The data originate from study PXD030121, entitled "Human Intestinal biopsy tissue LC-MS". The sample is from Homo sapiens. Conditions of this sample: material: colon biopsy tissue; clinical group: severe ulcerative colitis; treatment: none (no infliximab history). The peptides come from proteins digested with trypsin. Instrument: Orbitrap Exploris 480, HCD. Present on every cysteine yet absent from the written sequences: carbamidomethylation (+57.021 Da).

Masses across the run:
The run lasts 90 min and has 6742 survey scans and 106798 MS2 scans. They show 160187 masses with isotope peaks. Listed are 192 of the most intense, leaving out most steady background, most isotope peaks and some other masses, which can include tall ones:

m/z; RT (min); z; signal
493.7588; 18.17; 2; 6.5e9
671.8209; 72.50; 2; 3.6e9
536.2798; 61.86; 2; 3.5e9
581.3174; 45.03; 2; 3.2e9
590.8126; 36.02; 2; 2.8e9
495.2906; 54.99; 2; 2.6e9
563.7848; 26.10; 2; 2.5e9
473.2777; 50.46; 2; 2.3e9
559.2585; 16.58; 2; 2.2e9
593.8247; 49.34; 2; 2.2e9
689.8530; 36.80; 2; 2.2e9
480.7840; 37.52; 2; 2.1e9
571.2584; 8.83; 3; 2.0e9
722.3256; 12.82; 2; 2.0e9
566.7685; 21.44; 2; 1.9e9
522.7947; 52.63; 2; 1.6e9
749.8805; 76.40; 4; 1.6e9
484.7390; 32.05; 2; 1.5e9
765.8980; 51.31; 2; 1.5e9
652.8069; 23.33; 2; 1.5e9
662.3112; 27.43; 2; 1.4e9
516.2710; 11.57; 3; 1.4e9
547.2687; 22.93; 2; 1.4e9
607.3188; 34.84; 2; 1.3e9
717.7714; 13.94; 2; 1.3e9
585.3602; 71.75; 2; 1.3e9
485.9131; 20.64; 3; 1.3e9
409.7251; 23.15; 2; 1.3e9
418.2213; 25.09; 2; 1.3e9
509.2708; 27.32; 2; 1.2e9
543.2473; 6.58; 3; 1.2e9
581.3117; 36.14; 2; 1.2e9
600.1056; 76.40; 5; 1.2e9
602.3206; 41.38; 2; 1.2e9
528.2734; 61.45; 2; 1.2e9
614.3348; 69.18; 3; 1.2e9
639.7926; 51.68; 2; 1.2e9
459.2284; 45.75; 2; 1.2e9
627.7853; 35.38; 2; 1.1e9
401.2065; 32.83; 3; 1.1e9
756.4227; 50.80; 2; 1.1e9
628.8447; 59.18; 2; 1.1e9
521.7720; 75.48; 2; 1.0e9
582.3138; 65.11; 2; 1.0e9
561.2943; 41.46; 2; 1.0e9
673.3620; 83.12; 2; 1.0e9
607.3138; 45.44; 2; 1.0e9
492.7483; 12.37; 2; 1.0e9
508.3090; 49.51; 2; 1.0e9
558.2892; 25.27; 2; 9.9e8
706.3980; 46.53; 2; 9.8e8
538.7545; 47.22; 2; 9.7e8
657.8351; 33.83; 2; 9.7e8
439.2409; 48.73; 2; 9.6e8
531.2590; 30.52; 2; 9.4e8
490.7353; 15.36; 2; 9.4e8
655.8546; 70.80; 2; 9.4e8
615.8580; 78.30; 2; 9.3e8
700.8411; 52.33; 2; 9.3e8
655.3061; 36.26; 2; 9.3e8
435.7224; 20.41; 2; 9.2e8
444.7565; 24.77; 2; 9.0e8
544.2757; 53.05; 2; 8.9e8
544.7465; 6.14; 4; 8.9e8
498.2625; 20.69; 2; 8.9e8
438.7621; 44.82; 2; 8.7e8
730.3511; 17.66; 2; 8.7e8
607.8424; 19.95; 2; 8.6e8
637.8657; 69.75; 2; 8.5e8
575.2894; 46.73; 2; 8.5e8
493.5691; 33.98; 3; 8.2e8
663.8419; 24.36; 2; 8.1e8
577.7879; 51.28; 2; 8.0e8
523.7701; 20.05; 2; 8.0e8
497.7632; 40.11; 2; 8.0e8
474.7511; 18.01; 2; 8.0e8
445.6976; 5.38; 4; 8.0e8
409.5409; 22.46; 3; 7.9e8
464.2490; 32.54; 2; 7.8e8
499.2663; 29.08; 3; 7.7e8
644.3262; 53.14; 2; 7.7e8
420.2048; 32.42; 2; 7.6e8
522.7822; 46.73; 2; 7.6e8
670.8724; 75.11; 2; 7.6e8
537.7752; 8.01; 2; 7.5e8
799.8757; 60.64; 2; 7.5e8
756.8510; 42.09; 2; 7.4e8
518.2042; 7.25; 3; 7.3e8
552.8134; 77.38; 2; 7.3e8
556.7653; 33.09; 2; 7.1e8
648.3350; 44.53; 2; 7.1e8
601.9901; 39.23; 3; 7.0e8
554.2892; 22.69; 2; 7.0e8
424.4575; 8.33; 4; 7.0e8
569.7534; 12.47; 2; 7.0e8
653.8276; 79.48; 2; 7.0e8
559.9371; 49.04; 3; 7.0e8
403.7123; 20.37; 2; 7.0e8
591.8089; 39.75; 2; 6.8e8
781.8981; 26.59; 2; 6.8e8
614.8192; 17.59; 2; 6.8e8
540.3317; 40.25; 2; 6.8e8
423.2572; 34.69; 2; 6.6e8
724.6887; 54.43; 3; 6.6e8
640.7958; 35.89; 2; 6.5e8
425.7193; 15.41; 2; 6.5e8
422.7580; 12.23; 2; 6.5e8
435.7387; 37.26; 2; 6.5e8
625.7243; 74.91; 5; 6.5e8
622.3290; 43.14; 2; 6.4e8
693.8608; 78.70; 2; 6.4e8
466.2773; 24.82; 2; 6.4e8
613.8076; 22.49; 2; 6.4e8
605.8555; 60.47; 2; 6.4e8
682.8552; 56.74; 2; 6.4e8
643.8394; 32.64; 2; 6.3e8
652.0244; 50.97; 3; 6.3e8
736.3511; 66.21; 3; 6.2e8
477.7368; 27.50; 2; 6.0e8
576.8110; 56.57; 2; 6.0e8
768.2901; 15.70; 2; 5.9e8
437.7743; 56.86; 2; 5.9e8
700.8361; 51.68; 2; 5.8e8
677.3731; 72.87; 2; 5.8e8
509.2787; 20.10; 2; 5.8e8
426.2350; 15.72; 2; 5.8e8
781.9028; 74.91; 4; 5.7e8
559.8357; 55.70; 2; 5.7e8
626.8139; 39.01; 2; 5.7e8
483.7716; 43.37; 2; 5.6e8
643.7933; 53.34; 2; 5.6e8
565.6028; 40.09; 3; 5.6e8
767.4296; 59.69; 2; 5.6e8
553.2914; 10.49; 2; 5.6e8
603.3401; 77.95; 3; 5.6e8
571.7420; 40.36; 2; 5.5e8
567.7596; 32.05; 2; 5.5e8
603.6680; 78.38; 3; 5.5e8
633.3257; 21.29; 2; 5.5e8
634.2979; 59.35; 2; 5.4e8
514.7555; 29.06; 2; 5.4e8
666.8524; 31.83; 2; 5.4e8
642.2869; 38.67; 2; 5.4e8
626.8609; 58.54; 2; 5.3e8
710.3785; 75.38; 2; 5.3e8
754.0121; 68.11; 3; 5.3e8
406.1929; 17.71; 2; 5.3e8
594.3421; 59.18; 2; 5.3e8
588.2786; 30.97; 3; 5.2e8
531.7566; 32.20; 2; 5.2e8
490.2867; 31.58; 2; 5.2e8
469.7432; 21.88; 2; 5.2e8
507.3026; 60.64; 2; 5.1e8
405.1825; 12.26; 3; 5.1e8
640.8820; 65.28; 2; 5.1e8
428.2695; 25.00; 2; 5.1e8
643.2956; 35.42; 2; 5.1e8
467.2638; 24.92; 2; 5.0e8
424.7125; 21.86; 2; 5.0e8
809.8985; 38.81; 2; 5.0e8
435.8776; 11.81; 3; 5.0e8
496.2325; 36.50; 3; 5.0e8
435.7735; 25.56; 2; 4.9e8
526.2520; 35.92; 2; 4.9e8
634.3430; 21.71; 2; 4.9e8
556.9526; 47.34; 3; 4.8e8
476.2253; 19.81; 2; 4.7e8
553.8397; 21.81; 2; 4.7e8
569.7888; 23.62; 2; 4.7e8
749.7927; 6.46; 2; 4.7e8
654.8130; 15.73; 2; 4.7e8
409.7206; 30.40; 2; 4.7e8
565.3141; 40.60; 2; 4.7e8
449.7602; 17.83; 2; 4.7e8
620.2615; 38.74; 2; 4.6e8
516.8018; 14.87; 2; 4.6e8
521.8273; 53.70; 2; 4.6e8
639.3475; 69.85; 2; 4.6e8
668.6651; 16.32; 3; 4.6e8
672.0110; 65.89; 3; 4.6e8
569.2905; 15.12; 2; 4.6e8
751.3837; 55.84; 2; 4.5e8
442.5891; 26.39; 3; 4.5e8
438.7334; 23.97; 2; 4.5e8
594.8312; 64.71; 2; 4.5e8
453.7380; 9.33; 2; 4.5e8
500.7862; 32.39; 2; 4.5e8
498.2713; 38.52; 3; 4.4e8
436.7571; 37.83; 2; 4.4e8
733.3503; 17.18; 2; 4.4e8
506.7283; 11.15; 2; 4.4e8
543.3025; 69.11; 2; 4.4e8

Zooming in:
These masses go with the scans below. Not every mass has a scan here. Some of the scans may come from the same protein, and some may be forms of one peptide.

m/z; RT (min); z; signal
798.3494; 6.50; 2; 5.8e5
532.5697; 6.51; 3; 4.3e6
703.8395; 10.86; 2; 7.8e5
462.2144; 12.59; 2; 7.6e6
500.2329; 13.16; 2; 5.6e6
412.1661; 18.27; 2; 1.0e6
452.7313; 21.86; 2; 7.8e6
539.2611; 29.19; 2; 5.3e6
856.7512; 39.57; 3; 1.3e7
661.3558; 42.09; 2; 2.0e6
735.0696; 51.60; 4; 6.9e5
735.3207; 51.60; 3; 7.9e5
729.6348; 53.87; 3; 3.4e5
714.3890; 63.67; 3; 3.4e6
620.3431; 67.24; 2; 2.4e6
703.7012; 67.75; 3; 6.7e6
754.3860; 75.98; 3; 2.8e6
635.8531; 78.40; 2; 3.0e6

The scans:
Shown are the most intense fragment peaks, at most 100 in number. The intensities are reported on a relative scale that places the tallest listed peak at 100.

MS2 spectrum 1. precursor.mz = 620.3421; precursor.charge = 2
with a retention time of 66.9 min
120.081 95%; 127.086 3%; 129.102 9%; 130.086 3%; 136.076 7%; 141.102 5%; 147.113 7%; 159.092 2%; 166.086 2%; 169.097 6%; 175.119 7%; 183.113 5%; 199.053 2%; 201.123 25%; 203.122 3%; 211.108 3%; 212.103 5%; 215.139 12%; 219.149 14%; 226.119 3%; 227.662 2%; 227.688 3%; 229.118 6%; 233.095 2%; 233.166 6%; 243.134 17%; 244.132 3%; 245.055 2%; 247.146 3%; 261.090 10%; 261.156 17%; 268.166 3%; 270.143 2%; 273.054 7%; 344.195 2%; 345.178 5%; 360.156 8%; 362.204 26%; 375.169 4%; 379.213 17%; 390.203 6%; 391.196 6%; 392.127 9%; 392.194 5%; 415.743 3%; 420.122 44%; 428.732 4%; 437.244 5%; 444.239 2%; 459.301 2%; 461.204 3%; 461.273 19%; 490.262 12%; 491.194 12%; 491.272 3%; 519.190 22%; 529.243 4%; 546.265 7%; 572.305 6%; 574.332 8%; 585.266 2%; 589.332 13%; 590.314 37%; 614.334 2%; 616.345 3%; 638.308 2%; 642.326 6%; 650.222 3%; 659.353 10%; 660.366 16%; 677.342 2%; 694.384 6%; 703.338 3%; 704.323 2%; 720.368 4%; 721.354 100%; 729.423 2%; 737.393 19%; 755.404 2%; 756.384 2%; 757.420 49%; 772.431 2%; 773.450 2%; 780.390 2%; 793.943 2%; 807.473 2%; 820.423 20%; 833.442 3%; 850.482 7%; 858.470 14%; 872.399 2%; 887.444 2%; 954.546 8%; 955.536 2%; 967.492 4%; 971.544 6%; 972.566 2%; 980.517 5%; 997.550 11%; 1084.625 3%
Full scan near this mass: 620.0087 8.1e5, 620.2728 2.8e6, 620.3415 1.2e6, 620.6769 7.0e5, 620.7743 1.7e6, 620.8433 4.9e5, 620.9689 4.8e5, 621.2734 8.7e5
Marked peaks:
ion	m/z
immonium F	120.081
a3	362.204
y5	737.393
b2	243.134
a2	215.139
y7	997.550
y4	574.332
immonium Y	136.076
y1	175.119
y6	850.482
b3	390.203
y7-NH3	980.517
y5-NH3	720.368
y6-NH3	833.442
y3	459.301
Match: LEFLYDK(+43.01)LR
Probability correct: 75%
Source protein: Protein transport protein Sec31A (SEC31A, O94979), if the peptide is right

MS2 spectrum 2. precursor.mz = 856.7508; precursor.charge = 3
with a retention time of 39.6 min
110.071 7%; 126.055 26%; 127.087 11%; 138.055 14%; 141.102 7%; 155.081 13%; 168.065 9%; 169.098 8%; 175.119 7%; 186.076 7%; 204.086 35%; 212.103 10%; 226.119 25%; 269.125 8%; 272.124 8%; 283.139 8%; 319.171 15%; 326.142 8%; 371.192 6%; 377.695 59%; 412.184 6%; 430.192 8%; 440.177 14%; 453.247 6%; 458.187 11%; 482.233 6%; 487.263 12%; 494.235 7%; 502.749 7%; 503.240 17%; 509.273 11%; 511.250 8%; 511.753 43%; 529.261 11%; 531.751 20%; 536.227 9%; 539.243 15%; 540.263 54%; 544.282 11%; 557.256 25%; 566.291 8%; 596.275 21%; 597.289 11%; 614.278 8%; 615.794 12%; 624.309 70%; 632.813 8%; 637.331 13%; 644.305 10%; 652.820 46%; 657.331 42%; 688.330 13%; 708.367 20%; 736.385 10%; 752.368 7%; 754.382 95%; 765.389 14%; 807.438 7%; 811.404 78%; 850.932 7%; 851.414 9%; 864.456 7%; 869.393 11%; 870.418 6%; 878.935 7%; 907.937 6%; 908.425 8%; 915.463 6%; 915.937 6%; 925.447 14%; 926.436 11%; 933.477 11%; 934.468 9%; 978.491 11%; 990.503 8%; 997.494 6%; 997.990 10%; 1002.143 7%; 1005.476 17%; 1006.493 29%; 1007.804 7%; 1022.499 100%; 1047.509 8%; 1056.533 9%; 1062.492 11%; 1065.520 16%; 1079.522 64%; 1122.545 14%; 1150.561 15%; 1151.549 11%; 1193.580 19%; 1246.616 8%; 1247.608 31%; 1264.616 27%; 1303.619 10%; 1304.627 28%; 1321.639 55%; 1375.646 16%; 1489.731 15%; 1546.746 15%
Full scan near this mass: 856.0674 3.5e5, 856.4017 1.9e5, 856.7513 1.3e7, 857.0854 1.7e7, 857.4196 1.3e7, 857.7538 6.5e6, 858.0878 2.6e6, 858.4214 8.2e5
Marked peaks: -
Match: no reliable match

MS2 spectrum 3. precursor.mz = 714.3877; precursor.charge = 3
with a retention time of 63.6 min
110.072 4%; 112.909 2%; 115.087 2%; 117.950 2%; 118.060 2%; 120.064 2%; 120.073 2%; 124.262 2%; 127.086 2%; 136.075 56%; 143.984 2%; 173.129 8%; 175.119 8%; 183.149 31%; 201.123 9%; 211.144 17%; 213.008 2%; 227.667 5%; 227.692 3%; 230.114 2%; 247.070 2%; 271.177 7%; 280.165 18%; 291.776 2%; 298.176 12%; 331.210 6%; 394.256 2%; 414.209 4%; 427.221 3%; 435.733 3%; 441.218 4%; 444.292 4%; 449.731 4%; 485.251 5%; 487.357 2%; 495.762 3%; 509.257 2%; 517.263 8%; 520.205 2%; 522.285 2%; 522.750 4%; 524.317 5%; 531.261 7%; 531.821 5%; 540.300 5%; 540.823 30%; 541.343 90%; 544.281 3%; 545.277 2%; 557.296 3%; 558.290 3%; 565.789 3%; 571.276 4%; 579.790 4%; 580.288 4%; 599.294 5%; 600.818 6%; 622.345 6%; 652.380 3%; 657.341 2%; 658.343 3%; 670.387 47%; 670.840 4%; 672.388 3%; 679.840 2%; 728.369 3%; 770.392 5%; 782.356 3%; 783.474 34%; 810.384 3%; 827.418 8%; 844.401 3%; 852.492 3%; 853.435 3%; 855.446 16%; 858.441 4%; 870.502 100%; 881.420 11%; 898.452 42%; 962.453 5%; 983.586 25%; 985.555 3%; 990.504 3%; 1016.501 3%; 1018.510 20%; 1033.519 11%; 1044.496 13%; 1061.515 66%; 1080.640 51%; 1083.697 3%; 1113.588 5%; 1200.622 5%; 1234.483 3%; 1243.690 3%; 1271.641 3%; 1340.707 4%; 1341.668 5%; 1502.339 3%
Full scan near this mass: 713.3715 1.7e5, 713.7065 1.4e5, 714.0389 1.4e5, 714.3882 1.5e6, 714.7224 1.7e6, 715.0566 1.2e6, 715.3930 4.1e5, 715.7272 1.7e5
Marked peaks:
ion	m/z
y8	870.502
y5	541.343
b9	1061.515
immonium Y	136.075
y10	1080.640
y6	670.387
b8	898.452
y7	783.474
int PL-CO	183.149
y10++	540.823
y9	983.586
int PLS-H2O	280.165
int PL	211.144
b9-NH3	1044.496
int PLS	298.176
b8-NH3	881.420
a9	1033.519
b2	201.123
y1	175.119
a2	173.129
b7	827.418
b9++	531.261
y5++	271.177
y3	331.210
b5	599.294
y5-NH3	524.317
int PLSIE	540.300
y10-H2O++	531.821
b4	485.251
b6	770.392
b12-NH3	1341.668
b10++ M+1	580.288
b10-NH3++	571.276
b12-H2O++	670.840
b8-NH3++	441.218
b10++	579.790
b9-NH3++	522.750
y4	444.292
b8++	449.731
b7++	414.209
immonium H	110.072
b11	1271.641
y6-H2O	652.380
int SIEP	427.221
y8-H2O	852.492
b7-NH3	810.384
y11	1243.690
b12++	679.840
Match: VTFHNK(+43.01)GAYPLSIEPIGVR
Probability correct: 90%
Source protein: Ceruloplasmin (CP, P00450)

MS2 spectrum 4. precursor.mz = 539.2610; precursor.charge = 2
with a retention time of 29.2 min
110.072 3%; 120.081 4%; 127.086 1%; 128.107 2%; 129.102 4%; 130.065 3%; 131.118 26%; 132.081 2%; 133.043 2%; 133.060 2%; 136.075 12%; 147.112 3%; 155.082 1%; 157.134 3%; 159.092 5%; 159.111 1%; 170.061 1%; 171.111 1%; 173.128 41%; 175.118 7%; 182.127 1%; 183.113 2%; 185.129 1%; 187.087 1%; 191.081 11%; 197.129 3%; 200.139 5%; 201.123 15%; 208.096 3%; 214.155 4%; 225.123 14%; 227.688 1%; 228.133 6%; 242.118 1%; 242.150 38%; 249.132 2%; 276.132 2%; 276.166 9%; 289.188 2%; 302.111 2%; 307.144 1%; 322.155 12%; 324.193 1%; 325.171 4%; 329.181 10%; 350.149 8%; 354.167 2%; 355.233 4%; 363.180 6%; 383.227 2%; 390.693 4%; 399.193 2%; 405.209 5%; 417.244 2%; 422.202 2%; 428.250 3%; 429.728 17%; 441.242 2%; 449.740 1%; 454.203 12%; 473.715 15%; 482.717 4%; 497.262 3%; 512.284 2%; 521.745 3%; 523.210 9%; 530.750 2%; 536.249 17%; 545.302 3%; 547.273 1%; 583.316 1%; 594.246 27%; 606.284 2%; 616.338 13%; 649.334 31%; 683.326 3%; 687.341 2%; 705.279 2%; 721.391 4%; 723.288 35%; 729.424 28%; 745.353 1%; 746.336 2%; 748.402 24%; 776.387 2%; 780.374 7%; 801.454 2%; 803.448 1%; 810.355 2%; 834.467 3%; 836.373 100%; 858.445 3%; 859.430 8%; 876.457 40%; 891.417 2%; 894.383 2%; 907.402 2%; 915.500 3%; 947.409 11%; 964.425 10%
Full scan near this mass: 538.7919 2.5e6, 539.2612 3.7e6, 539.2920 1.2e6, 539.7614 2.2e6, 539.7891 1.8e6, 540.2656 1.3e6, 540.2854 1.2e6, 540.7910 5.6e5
Marked peaks:
ion	m/z
y7	836.373
b2	242.150
y6	723.288
y5	594.246
y8-H2O++	473.715
b2-NH3	225.123
y8-NH3	947.409
y8	964.425
y4	523.210
y1	175.118
y3	363.180
y8++	482.717
a2	214.155
b3	355.233
y6-H2O	705.279
precursor-NH3++	530.750
immonium C(cam)	133.043
Match: LQLEACGMR
Probability correct: 99%
Source protein: Golgi phosphoprotein 3 (GOLPH3, Q9H4A6)
Probable co-eluting peptide: TVQVIMETR, 2+, precursor 538.79. Ions: b2 201.123, y2 276.166, b3 329.181, y3 405.209, b4 428.250, y4 536.249, y5 649.334, y6 748.402, y7 876.457

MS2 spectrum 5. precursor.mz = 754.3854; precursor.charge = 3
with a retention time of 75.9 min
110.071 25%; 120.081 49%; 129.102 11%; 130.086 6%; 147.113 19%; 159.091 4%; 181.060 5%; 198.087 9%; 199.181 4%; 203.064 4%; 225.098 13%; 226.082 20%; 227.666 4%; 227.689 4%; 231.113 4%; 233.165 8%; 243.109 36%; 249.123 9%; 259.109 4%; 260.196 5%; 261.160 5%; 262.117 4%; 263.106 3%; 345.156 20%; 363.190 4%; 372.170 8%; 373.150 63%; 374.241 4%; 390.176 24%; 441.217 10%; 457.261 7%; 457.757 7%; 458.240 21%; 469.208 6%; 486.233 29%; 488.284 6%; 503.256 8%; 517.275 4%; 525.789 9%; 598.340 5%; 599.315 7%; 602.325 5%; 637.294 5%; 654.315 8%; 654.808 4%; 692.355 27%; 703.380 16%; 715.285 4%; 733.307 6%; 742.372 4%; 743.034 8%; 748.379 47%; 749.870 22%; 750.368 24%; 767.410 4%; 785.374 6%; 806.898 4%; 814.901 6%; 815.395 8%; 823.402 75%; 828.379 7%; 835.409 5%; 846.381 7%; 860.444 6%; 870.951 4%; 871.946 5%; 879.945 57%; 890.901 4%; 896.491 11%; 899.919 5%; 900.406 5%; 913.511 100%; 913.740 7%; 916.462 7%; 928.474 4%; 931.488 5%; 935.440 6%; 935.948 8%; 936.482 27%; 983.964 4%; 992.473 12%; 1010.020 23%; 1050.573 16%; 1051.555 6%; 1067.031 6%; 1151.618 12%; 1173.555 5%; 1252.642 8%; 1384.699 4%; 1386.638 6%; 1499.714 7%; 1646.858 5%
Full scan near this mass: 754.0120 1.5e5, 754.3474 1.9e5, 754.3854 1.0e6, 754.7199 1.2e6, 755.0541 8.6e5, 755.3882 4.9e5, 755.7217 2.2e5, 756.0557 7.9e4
Marked peaks:
ion	m/z
y8	913.511
y14++	823.402
b3-NH3	373.150
y15++	879.945
immonium F	120.081
precursor-H2O+++	748.379
b2	243.109
b4-NH3	486.233
y12++	692.355
y16++	936.482
immonium H	110.071
y13++ M+1	750.368
b3	390.176
y17++	1010.020
y13++	749.870
b2-NH3	226.082
y1	147.113
y9	1050.573
y6	703.380
b2-H2O	225.098
y10	1151.618
y1-H2O	129.102
y8-NH3	896.491
y9++	525.789
b16-NH3++	935.948
b4	503.256
int FL-CO	233.165
b3-H2O	372.170
y8++	457.261
b5-NH3	599.315
y4	488.284
b16-H2O++	935.440
y18++	1067.031
y1-NH3	130.086
int FL	261.160
b5-H2O	598.340
y5	602.325
y2	260.196
y9-NH3++	517.275
y3	374.241
int NF	262.117
y15-H2O++	870.951
Match: QNFLLFDMTTHPLTNNNIK
Probability correct: 99%
Source protein: Golgi phosphoprotein 3 (GOLPH3, Q9H4A6)

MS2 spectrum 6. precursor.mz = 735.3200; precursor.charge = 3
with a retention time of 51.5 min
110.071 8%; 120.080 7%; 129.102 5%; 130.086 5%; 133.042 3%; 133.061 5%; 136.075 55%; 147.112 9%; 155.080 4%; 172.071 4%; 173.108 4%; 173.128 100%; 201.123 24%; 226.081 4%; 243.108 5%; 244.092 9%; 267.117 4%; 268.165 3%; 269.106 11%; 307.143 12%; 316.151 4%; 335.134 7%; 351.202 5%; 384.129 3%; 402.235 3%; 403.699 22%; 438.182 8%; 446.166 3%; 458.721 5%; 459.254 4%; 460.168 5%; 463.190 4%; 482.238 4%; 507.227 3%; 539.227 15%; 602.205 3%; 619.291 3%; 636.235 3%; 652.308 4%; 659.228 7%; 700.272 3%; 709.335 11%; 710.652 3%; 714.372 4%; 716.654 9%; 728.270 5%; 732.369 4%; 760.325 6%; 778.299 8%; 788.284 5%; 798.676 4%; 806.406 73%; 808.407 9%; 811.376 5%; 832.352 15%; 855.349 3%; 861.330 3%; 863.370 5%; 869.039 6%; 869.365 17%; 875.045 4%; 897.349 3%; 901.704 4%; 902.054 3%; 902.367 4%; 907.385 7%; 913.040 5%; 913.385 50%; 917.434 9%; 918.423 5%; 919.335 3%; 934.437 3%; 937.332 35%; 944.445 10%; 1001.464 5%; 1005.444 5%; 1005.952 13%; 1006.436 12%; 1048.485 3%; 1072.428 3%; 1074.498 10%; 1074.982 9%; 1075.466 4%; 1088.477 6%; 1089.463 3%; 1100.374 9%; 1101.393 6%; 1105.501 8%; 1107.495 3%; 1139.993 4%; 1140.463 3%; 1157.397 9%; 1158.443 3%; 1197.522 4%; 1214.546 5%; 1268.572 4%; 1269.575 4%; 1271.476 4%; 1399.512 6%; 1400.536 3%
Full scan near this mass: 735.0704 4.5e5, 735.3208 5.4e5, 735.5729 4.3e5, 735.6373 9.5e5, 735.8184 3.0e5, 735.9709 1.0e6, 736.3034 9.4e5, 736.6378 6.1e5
Marked peaks:
ion	m/z
immonium Y	136.075
y7++	403.699
y4	539.227
y2	307.143
b2	269.106
y6	709.335
y8-NH3	917.434
y1	147.112
b4++	244.092
immonium H	110.071
y3	438.182
y10	1105.501
immonium F	120.080
int YGN	335.134
y10-NH3	1088.477
b7-NH3	788.284
y1-H2O	129.102
y1-NH3	130.086
b8-NH3++	460.168
y8-H2O++	458.721
y5	652.308
y11 M+1	1269.575
y11	1268.572
int YGNQ	463.190
y8	934.437
y9	1048.485
immonium C(cam)	133.042
b8-NH3	919.335
int PGL	268.165
Match: MHSMNGFMYGNQPGLTMCK
Probability correct: 90%
Source protein: Ceruloplasmin (CP, P00450)

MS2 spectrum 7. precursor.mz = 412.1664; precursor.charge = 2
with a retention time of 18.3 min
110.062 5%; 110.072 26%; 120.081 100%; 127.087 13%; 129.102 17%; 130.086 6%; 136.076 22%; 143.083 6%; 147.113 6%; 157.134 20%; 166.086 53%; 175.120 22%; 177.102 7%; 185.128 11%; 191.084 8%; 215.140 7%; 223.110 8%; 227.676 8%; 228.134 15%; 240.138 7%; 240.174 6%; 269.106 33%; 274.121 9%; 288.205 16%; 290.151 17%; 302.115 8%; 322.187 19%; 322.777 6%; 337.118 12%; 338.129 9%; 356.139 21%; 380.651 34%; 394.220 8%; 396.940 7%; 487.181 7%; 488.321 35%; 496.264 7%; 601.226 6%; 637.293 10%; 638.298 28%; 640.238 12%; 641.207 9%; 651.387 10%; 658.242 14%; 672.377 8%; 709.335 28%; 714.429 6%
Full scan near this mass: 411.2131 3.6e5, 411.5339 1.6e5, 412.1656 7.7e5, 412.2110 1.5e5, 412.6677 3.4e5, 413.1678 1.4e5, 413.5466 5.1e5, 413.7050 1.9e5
Marked peaks:
ion	m/z
immonium F	120.081
y1	166.086
b2	269.106
immonium H	110.072
b3	356.139
b6	658.242
b6-H2O	640.238
b3-H2O	338.129
b6-NH3	641.207
y2	223.110
b4	487.181
b5	601.226
Match: MHSMNGF
Probability correct: 95%
Source protein: Ceruloplasmin (CP, P00450)

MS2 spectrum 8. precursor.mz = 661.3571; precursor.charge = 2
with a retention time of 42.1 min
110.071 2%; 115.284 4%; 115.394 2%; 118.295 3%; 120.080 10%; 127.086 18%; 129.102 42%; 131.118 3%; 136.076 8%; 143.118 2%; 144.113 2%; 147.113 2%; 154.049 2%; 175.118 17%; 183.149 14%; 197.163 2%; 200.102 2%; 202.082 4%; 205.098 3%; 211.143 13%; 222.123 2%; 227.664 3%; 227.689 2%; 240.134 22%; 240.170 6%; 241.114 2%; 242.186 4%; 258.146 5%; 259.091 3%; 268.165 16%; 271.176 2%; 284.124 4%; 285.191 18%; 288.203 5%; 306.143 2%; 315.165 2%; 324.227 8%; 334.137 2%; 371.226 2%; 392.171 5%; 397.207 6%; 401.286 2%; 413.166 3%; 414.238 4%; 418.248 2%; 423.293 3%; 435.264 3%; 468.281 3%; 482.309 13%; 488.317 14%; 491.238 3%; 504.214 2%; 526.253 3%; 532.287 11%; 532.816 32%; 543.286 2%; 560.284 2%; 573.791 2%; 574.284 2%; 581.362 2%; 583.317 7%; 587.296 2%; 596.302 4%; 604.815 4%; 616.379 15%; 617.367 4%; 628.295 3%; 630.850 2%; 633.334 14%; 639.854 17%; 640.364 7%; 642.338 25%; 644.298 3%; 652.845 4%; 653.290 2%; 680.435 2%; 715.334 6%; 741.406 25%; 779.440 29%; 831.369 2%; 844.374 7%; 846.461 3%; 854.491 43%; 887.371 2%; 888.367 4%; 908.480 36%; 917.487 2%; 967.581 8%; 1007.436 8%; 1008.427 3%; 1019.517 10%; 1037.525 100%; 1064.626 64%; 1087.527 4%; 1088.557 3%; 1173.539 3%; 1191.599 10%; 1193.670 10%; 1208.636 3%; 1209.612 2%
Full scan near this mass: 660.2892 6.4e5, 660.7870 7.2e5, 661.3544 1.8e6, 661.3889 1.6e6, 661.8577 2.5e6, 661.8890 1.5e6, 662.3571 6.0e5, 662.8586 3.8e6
Marked peaks:
ion	m/z
y8	1037.525
y7	908.480
y6	779.440
b2	285.191
y1	175.118
b2-NH3	268.165
y5	616.379
y4	488.317
y9-NH3	1191.599
y8-H2O	1019.517
immonium Y	136.076
b3-NH3	397.207
y2	288.203
b3	414.238
y9-NH3++	596.302
precursor-NH3++	652.845
y9++	604.815
b4-NH3	526.253
y9	1208.636
y3	401.286
y2-NH3	271.176
Match: LK(+43.01)EEYQSLIR
Probability correct: 90%
Source protein: Ubiquitin-fold modifier-conjugating enzyme 1 (UFC1, Q9Y3C8)

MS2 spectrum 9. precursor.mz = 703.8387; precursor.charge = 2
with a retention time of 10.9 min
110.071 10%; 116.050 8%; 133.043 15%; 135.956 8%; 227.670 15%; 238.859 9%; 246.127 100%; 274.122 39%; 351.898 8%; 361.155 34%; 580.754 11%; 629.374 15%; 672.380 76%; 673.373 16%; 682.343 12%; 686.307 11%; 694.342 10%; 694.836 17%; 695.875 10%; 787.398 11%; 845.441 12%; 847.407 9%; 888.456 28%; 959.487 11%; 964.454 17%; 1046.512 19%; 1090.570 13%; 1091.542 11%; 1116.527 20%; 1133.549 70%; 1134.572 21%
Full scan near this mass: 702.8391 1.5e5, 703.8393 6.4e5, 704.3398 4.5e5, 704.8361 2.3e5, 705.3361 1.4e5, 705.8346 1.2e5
Marked peaks:
ion	m/z
a2	246.127
y5	672.380
y10	1133.549
b2	274.122
b3	361.155
y7	888.456
y10-NH3	1116.527
y9	1046.512
precursor-H2O++	694.836
a1	133.043
y8	959.487
y6	787.398
Match: CLSSATDPQTK(+43.01)R
Probability correct: 85%
Source protein: Protein transport protein Sec31A (SEC31A, O94979)

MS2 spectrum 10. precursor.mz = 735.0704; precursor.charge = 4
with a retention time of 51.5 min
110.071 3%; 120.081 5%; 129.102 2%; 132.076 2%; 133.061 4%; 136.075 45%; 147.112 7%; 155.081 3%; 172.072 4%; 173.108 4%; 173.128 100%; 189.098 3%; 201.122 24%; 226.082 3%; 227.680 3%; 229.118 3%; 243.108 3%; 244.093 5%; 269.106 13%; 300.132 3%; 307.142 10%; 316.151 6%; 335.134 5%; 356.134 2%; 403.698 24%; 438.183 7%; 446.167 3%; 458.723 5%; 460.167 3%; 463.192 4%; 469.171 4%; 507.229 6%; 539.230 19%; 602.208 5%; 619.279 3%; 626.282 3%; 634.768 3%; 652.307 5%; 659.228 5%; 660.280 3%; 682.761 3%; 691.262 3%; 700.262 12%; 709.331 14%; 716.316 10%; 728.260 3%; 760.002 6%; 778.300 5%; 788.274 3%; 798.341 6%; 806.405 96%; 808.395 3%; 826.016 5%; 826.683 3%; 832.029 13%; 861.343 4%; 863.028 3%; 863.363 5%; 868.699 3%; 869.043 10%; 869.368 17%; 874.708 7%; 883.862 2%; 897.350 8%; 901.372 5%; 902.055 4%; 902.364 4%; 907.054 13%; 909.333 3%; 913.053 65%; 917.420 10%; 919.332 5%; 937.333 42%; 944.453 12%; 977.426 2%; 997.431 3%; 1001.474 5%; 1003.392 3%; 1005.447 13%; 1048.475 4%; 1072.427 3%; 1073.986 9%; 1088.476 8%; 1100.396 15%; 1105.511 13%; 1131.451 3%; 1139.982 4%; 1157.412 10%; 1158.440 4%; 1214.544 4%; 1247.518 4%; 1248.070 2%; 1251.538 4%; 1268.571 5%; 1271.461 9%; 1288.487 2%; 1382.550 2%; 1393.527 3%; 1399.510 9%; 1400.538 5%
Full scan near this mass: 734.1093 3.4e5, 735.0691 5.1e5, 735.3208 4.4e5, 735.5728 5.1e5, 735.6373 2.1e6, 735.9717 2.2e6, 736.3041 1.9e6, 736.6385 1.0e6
Compared with scan 6, this peptide measures about 733.31 Da heavier. Recurring here: that scan's y2, y3, y4, y5, y6, y7++, y10 and y11.
Marked peaks:
ion	m/z
immonium Y	136.075
y7++	403.698
y4	539.230
y6	709.331
y10	1105.511
y8-NH3	917.420
y2	307.142
y10-NH3	1088.476
y3	438.183
y1	147.112
immonium F	120.081
y11	1268.571
y5	652.307
int YGN	335.134
y8-H2O++	458.723
int YGNQ	463.192
y11-NH3	1251.538
y11-NH3++	626.282
immonium H	110.071
int PGLTMC	660.280
int GNQ	300.132
y1-H2O	129.102
Match: FQESNKMHSMNGFMYGNQPGLTMCK
Probability correct: 90%
Source protein: Ceruloplasmin (CP, P00450)

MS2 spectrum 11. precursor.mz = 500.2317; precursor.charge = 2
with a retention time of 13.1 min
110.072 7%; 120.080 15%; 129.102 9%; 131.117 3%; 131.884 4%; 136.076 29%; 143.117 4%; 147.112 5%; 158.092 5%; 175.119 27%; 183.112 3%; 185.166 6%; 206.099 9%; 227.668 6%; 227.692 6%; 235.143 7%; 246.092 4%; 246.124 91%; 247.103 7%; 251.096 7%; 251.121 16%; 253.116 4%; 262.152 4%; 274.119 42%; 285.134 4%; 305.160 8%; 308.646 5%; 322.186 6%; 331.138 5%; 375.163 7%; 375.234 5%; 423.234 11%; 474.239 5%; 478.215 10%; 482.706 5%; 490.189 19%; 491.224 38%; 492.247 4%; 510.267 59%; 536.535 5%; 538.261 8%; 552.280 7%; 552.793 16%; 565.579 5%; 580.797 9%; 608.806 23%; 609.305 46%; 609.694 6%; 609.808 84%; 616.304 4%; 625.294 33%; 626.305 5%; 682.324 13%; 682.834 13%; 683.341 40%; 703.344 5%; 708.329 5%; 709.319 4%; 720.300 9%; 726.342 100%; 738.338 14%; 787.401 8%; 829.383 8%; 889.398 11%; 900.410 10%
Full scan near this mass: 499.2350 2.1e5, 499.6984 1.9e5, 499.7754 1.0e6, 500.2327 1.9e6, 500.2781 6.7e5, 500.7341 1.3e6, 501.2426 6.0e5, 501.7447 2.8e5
Marked peaks: -
Match: no confident match

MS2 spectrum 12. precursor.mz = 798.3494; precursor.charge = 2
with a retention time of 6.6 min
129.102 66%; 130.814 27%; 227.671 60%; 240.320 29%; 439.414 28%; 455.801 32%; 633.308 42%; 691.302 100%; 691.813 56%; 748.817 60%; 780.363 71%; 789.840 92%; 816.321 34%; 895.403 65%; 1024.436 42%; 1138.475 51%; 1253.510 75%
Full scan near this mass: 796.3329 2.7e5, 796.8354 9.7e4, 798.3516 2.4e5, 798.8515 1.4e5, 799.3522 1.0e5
Marked peaks:
ion	m/z
y11++	691.302
precursor-NH3++	789.840
y10	1253.510
y6	780.363
y7	895.403
y12++	748.817
y9	1138.475
y5	633.308
y8	1024.436
Match: VDKDNEDFQESNR
Probability correct: 99%
Source protein: Ceruloplasmin (CP, P00450)

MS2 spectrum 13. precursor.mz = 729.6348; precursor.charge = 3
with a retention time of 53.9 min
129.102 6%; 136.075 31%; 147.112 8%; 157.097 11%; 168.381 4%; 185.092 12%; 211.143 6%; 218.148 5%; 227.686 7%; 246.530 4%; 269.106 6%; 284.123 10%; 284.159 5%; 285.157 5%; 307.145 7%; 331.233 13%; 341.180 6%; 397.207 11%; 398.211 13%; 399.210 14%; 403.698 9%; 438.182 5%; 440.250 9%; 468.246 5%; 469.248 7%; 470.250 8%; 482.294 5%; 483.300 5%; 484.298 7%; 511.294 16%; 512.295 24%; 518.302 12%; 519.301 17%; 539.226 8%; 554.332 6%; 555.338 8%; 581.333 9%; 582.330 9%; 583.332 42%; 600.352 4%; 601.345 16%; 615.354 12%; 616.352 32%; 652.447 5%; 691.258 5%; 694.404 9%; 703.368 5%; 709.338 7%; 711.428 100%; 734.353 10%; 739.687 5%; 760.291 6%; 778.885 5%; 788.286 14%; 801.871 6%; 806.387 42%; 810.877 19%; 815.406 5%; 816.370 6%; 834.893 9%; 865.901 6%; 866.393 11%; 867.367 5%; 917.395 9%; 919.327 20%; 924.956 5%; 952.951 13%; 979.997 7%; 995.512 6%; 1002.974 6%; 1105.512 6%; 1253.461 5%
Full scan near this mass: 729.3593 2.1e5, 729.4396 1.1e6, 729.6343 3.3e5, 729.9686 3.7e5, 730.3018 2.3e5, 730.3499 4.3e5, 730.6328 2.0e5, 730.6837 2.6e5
Compared with scan 6, this peptide measures about 17.06 Da lighter. Shared peaks include scan 6's b2, y1, y2, y3, y4, y6, y7++ and y10.
Marked peaks:
ion	m/z
y7	806.387
immonium Y	136.075
b8	919.327
b7	788.286
y7++	403.698
y1	147.112
y4	539.226
y2	307.145
y6	709.338
a7	760.291
b2	269.106
y1-H2O	129.102
y10	1105.512
b12++	691.258
y3	438.182
b11	1253.461
Match: MHSMN(-17.03)GFMYGNQPGLTMCK
Probability correct: 70%
Source protein: Ceruloplasmin (CP, P00450), if the peptide is right

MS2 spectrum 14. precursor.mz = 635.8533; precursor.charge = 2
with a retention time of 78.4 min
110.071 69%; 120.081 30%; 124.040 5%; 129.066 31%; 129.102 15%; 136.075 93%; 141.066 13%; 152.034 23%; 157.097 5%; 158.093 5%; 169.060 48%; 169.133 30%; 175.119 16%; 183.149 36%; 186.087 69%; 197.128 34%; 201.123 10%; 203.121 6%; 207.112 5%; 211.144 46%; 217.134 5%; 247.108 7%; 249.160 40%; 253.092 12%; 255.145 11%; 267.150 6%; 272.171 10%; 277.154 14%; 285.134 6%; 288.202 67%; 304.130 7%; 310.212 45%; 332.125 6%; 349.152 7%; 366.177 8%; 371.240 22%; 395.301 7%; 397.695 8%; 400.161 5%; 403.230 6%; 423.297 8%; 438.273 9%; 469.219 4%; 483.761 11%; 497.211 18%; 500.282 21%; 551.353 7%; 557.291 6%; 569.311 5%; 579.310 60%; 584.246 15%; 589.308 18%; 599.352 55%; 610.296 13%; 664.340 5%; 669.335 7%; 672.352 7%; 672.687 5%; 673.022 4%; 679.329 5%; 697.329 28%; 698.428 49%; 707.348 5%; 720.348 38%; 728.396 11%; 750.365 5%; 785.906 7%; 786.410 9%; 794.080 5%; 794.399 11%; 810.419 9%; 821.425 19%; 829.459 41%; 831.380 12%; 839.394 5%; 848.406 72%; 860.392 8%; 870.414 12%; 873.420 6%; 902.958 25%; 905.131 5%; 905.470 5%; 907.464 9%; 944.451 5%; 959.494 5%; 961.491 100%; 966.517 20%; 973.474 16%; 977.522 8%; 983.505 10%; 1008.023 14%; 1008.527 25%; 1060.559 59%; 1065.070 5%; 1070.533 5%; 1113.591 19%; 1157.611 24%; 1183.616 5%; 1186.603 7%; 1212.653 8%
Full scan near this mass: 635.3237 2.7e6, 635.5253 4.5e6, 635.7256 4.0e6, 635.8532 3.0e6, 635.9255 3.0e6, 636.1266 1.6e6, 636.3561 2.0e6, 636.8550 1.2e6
Marked peaks:
ion	m/z
y7	961.491
y6	848.406
y2	288.202
y9++	579.310
y8	1060.559
b2	211.144
b3	310.212
y5	720.348
a2	183.149
y9	1157.611
y4	589.308
y1	175.119
y6-NH3	831.380
b8	983.505
int PVIQ	438.273
b4	423.297
a4	395.301
b5	551.353
y3	403.230
y1-NH3	158.093
int PVIQM	569.311
Match: LPVIQMWDLR
Probability correct: 99%
Source protein: Protein transport protein Sec31A (SEC31A, O94979)

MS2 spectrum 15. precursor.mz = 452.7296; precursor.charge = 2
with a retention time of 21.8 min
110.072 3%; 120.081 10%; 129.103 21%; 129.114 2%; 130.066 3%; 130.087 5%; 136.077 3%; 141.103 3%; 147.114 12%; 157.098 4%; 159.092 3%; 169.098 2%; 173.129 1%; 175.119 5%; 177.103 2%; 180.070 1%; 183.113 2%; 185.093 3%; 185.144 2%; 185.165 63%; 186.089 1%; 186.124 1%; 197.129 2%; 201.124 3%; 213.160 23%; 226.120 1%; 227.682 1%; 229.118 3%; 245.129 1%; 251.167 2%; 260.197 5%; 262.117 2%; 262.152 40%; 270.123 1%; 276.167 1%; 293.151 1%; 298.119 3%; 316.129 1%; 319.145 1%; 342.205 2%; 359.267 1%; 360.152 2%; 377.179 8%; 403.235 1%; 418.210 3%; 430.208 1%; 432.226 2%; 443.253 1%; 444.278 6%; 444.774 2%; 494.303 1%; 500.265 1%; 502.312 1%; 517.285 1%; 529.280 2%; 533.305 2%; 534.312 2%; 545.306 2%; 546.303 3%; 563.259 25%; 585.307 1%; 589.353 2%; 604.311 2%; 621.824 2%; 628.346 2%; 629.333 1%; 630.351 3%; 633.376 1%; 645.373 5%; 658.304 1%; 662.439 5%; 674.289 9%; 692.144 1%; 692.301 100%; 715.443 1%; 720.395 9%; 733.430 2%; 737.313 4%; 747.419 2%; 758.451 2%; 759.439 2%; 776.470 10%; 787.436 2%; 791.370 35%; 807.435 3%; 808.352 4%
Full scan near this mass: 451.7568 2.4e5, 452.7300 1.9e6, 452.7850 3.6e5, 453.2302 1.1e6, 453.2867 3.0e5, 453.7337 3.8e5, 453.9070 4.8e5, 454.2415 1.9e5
Marked peaks:
ion	m/z
y5	692.301
a2	185.165
y2	262.152
y6	791.370
y4	563.259
b2	213.160
y5-H2O	674.289
y3	377.179
y1	175.119
int VE-CO	201.124
int EW-H2O	298.119
immonium W	159.092
int VE	229.118
immonium R	129.114
b3	342.205
y3-NH3	360.152
y2-NH3	245.129
int EW	316.129
Match: IVEWDSR
Probability correct: 99%
Source protein: CD48 antigen (CD48, P09326)

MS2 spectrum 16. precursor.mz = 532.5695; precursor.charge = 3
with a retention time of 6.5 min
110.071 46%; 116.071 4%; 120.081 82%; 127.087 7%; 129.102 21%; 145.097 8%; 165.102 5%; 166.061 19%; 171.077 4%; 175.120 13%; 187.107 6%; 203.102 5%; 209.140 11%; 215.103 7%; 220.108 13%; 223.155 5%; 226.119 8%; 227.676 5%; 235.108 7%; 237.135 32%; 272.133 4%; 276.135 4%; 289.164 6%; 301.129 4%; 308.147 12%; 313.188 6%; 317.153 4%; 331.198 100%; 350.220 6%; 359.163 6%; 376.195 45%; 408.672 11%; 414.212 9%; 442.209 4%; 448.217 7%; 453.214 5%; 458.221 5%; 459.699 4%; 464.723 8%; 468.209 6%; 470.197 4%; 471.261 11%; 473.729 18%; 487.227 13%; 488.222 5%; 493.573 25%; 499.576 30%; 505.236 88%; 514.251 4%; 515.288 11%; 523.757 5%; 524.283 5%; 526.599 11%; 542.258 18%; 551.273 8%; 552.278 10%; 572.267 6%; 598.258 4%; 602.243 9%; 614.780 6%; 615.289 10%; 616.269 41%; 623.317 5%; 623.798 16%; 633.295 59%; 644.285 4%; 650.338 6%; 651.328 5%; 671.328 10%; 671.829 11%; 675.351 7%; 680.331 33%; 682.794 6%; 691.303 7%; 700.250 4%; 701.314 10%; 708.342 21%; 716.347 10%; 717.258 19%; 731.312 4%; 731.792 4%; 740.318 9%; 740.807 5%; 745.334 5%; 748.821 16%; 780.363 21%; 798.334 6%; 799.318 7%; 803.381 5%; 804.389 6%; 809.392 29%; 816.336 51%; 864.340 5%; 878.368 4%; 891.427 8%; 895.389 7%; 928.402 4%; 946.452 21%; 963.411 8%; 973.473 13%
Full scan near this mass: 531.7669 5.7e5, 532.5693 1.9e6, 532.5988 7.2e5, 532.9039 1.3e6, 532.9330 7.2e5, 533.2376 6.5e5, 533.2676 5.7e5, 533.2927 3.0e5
Same neutral mass as scan 12, in a different charge state and at about the same time. The peaks in common include scan 12's y5, y6, y7, y11++ and y12++.
Marked peaks:
ion	m/z
y4	505.236
immonium F	120.081
y5	633.295
b7	816.336
y3	376.195
y5-NH3	616.269
y6	780.363
y12++	748.821
y4-H2O	487.227
y1	175.120
y5-H2O++	308.147
b7++	408.672
b6	701.314
y5-H2O	615.289
b10-NH3++	602.243
b8	963.411
b2	215.103
y7	895.389
y11++	691.303
b7-NH3	799.318
b7-H2O	798.334
y11-NH3++	682.794
y3-NH3	359.163
y2	289.164
b5	572.267
a2	187.107
b4	458.221
y2-NH3	272.133
y5++	317.153
y7-NH3	878.368
int FQ	276.135
Match: VDKDNEDFQESNR
Probability correct: 99%
Source protein: Ceruloplasmin (CP, P00450)
Probable co-eluting peptide: VHIYHHTGNNTFR, 3+, precursor 532.60. Ions: b2 237.135, b3 350.220, b5 650.338, y6 708.342, y7 809.392, y8 946.452

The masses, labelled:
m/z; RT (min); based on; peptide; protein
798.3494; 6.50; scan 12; VDKDNEDFQESNR; CP
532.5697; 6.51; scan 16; VDKDNEDFQESNR; CP
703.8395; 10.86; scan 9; CLSSATDPQTK(+43.01)R; SEC31A
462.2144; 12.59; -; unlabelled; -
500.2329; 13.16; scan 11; unlabelled; -
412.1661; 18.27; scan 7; MHSMNGF; CP
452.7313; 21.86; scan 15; IVEWDSR; CD48
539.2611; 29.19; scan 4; LQLEACGMR; GOLPH3
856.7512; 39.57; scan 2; unlabelled; -
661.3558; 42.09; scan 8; LK(+43.01)EEYQSLIR; UFC1
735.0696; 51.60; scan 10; FQESNKMHSMNGFMYGNQPGLTMCK; CP
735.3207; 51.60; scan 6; MHSMNGFMYGNQPGLTMCK; CP
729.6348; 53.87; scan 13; MHSMN(-17.03)GFMYGNQPGLTMCK (uncertain); CP, if the peptide is right
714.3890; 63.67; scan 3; VTFHNK(+43.01)GAYPLSIEPIGVR; CP
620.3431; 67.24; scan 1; LEFLYDK(+43.01)LR (uncertain); SEC31A, if the peptide is right
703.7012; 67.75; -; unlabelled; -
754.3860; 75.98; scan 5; QNFLLFDMTTHPLTNNNIK; GOLPH3
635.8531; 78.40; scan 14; LPVIQMWDLR; SEC31A

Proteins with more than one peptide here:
- Scans 3, 6, 7, 10, 12 and 16: 5 peptides of Ceruloplasmin (CP, P00450). These scans cover residues 246-258, 463-481 and 614-638 of its 1065 residues. Scan 13 may belong here too.
- Scans 4 and 5: 2 peptides of Golgi phosphoprotein 3 (GOLPH3, Q9H4A6). These scans cover residues 103-111 and 192-210 of its 298 residues.
- Scans 9 and 14: 2 peptides of Protein transport protein Sec31A (SEC31A, O94979). These scans cover residues 238-247 and 1130-1141 of its 1220 residues. Scan 1 may belong here too.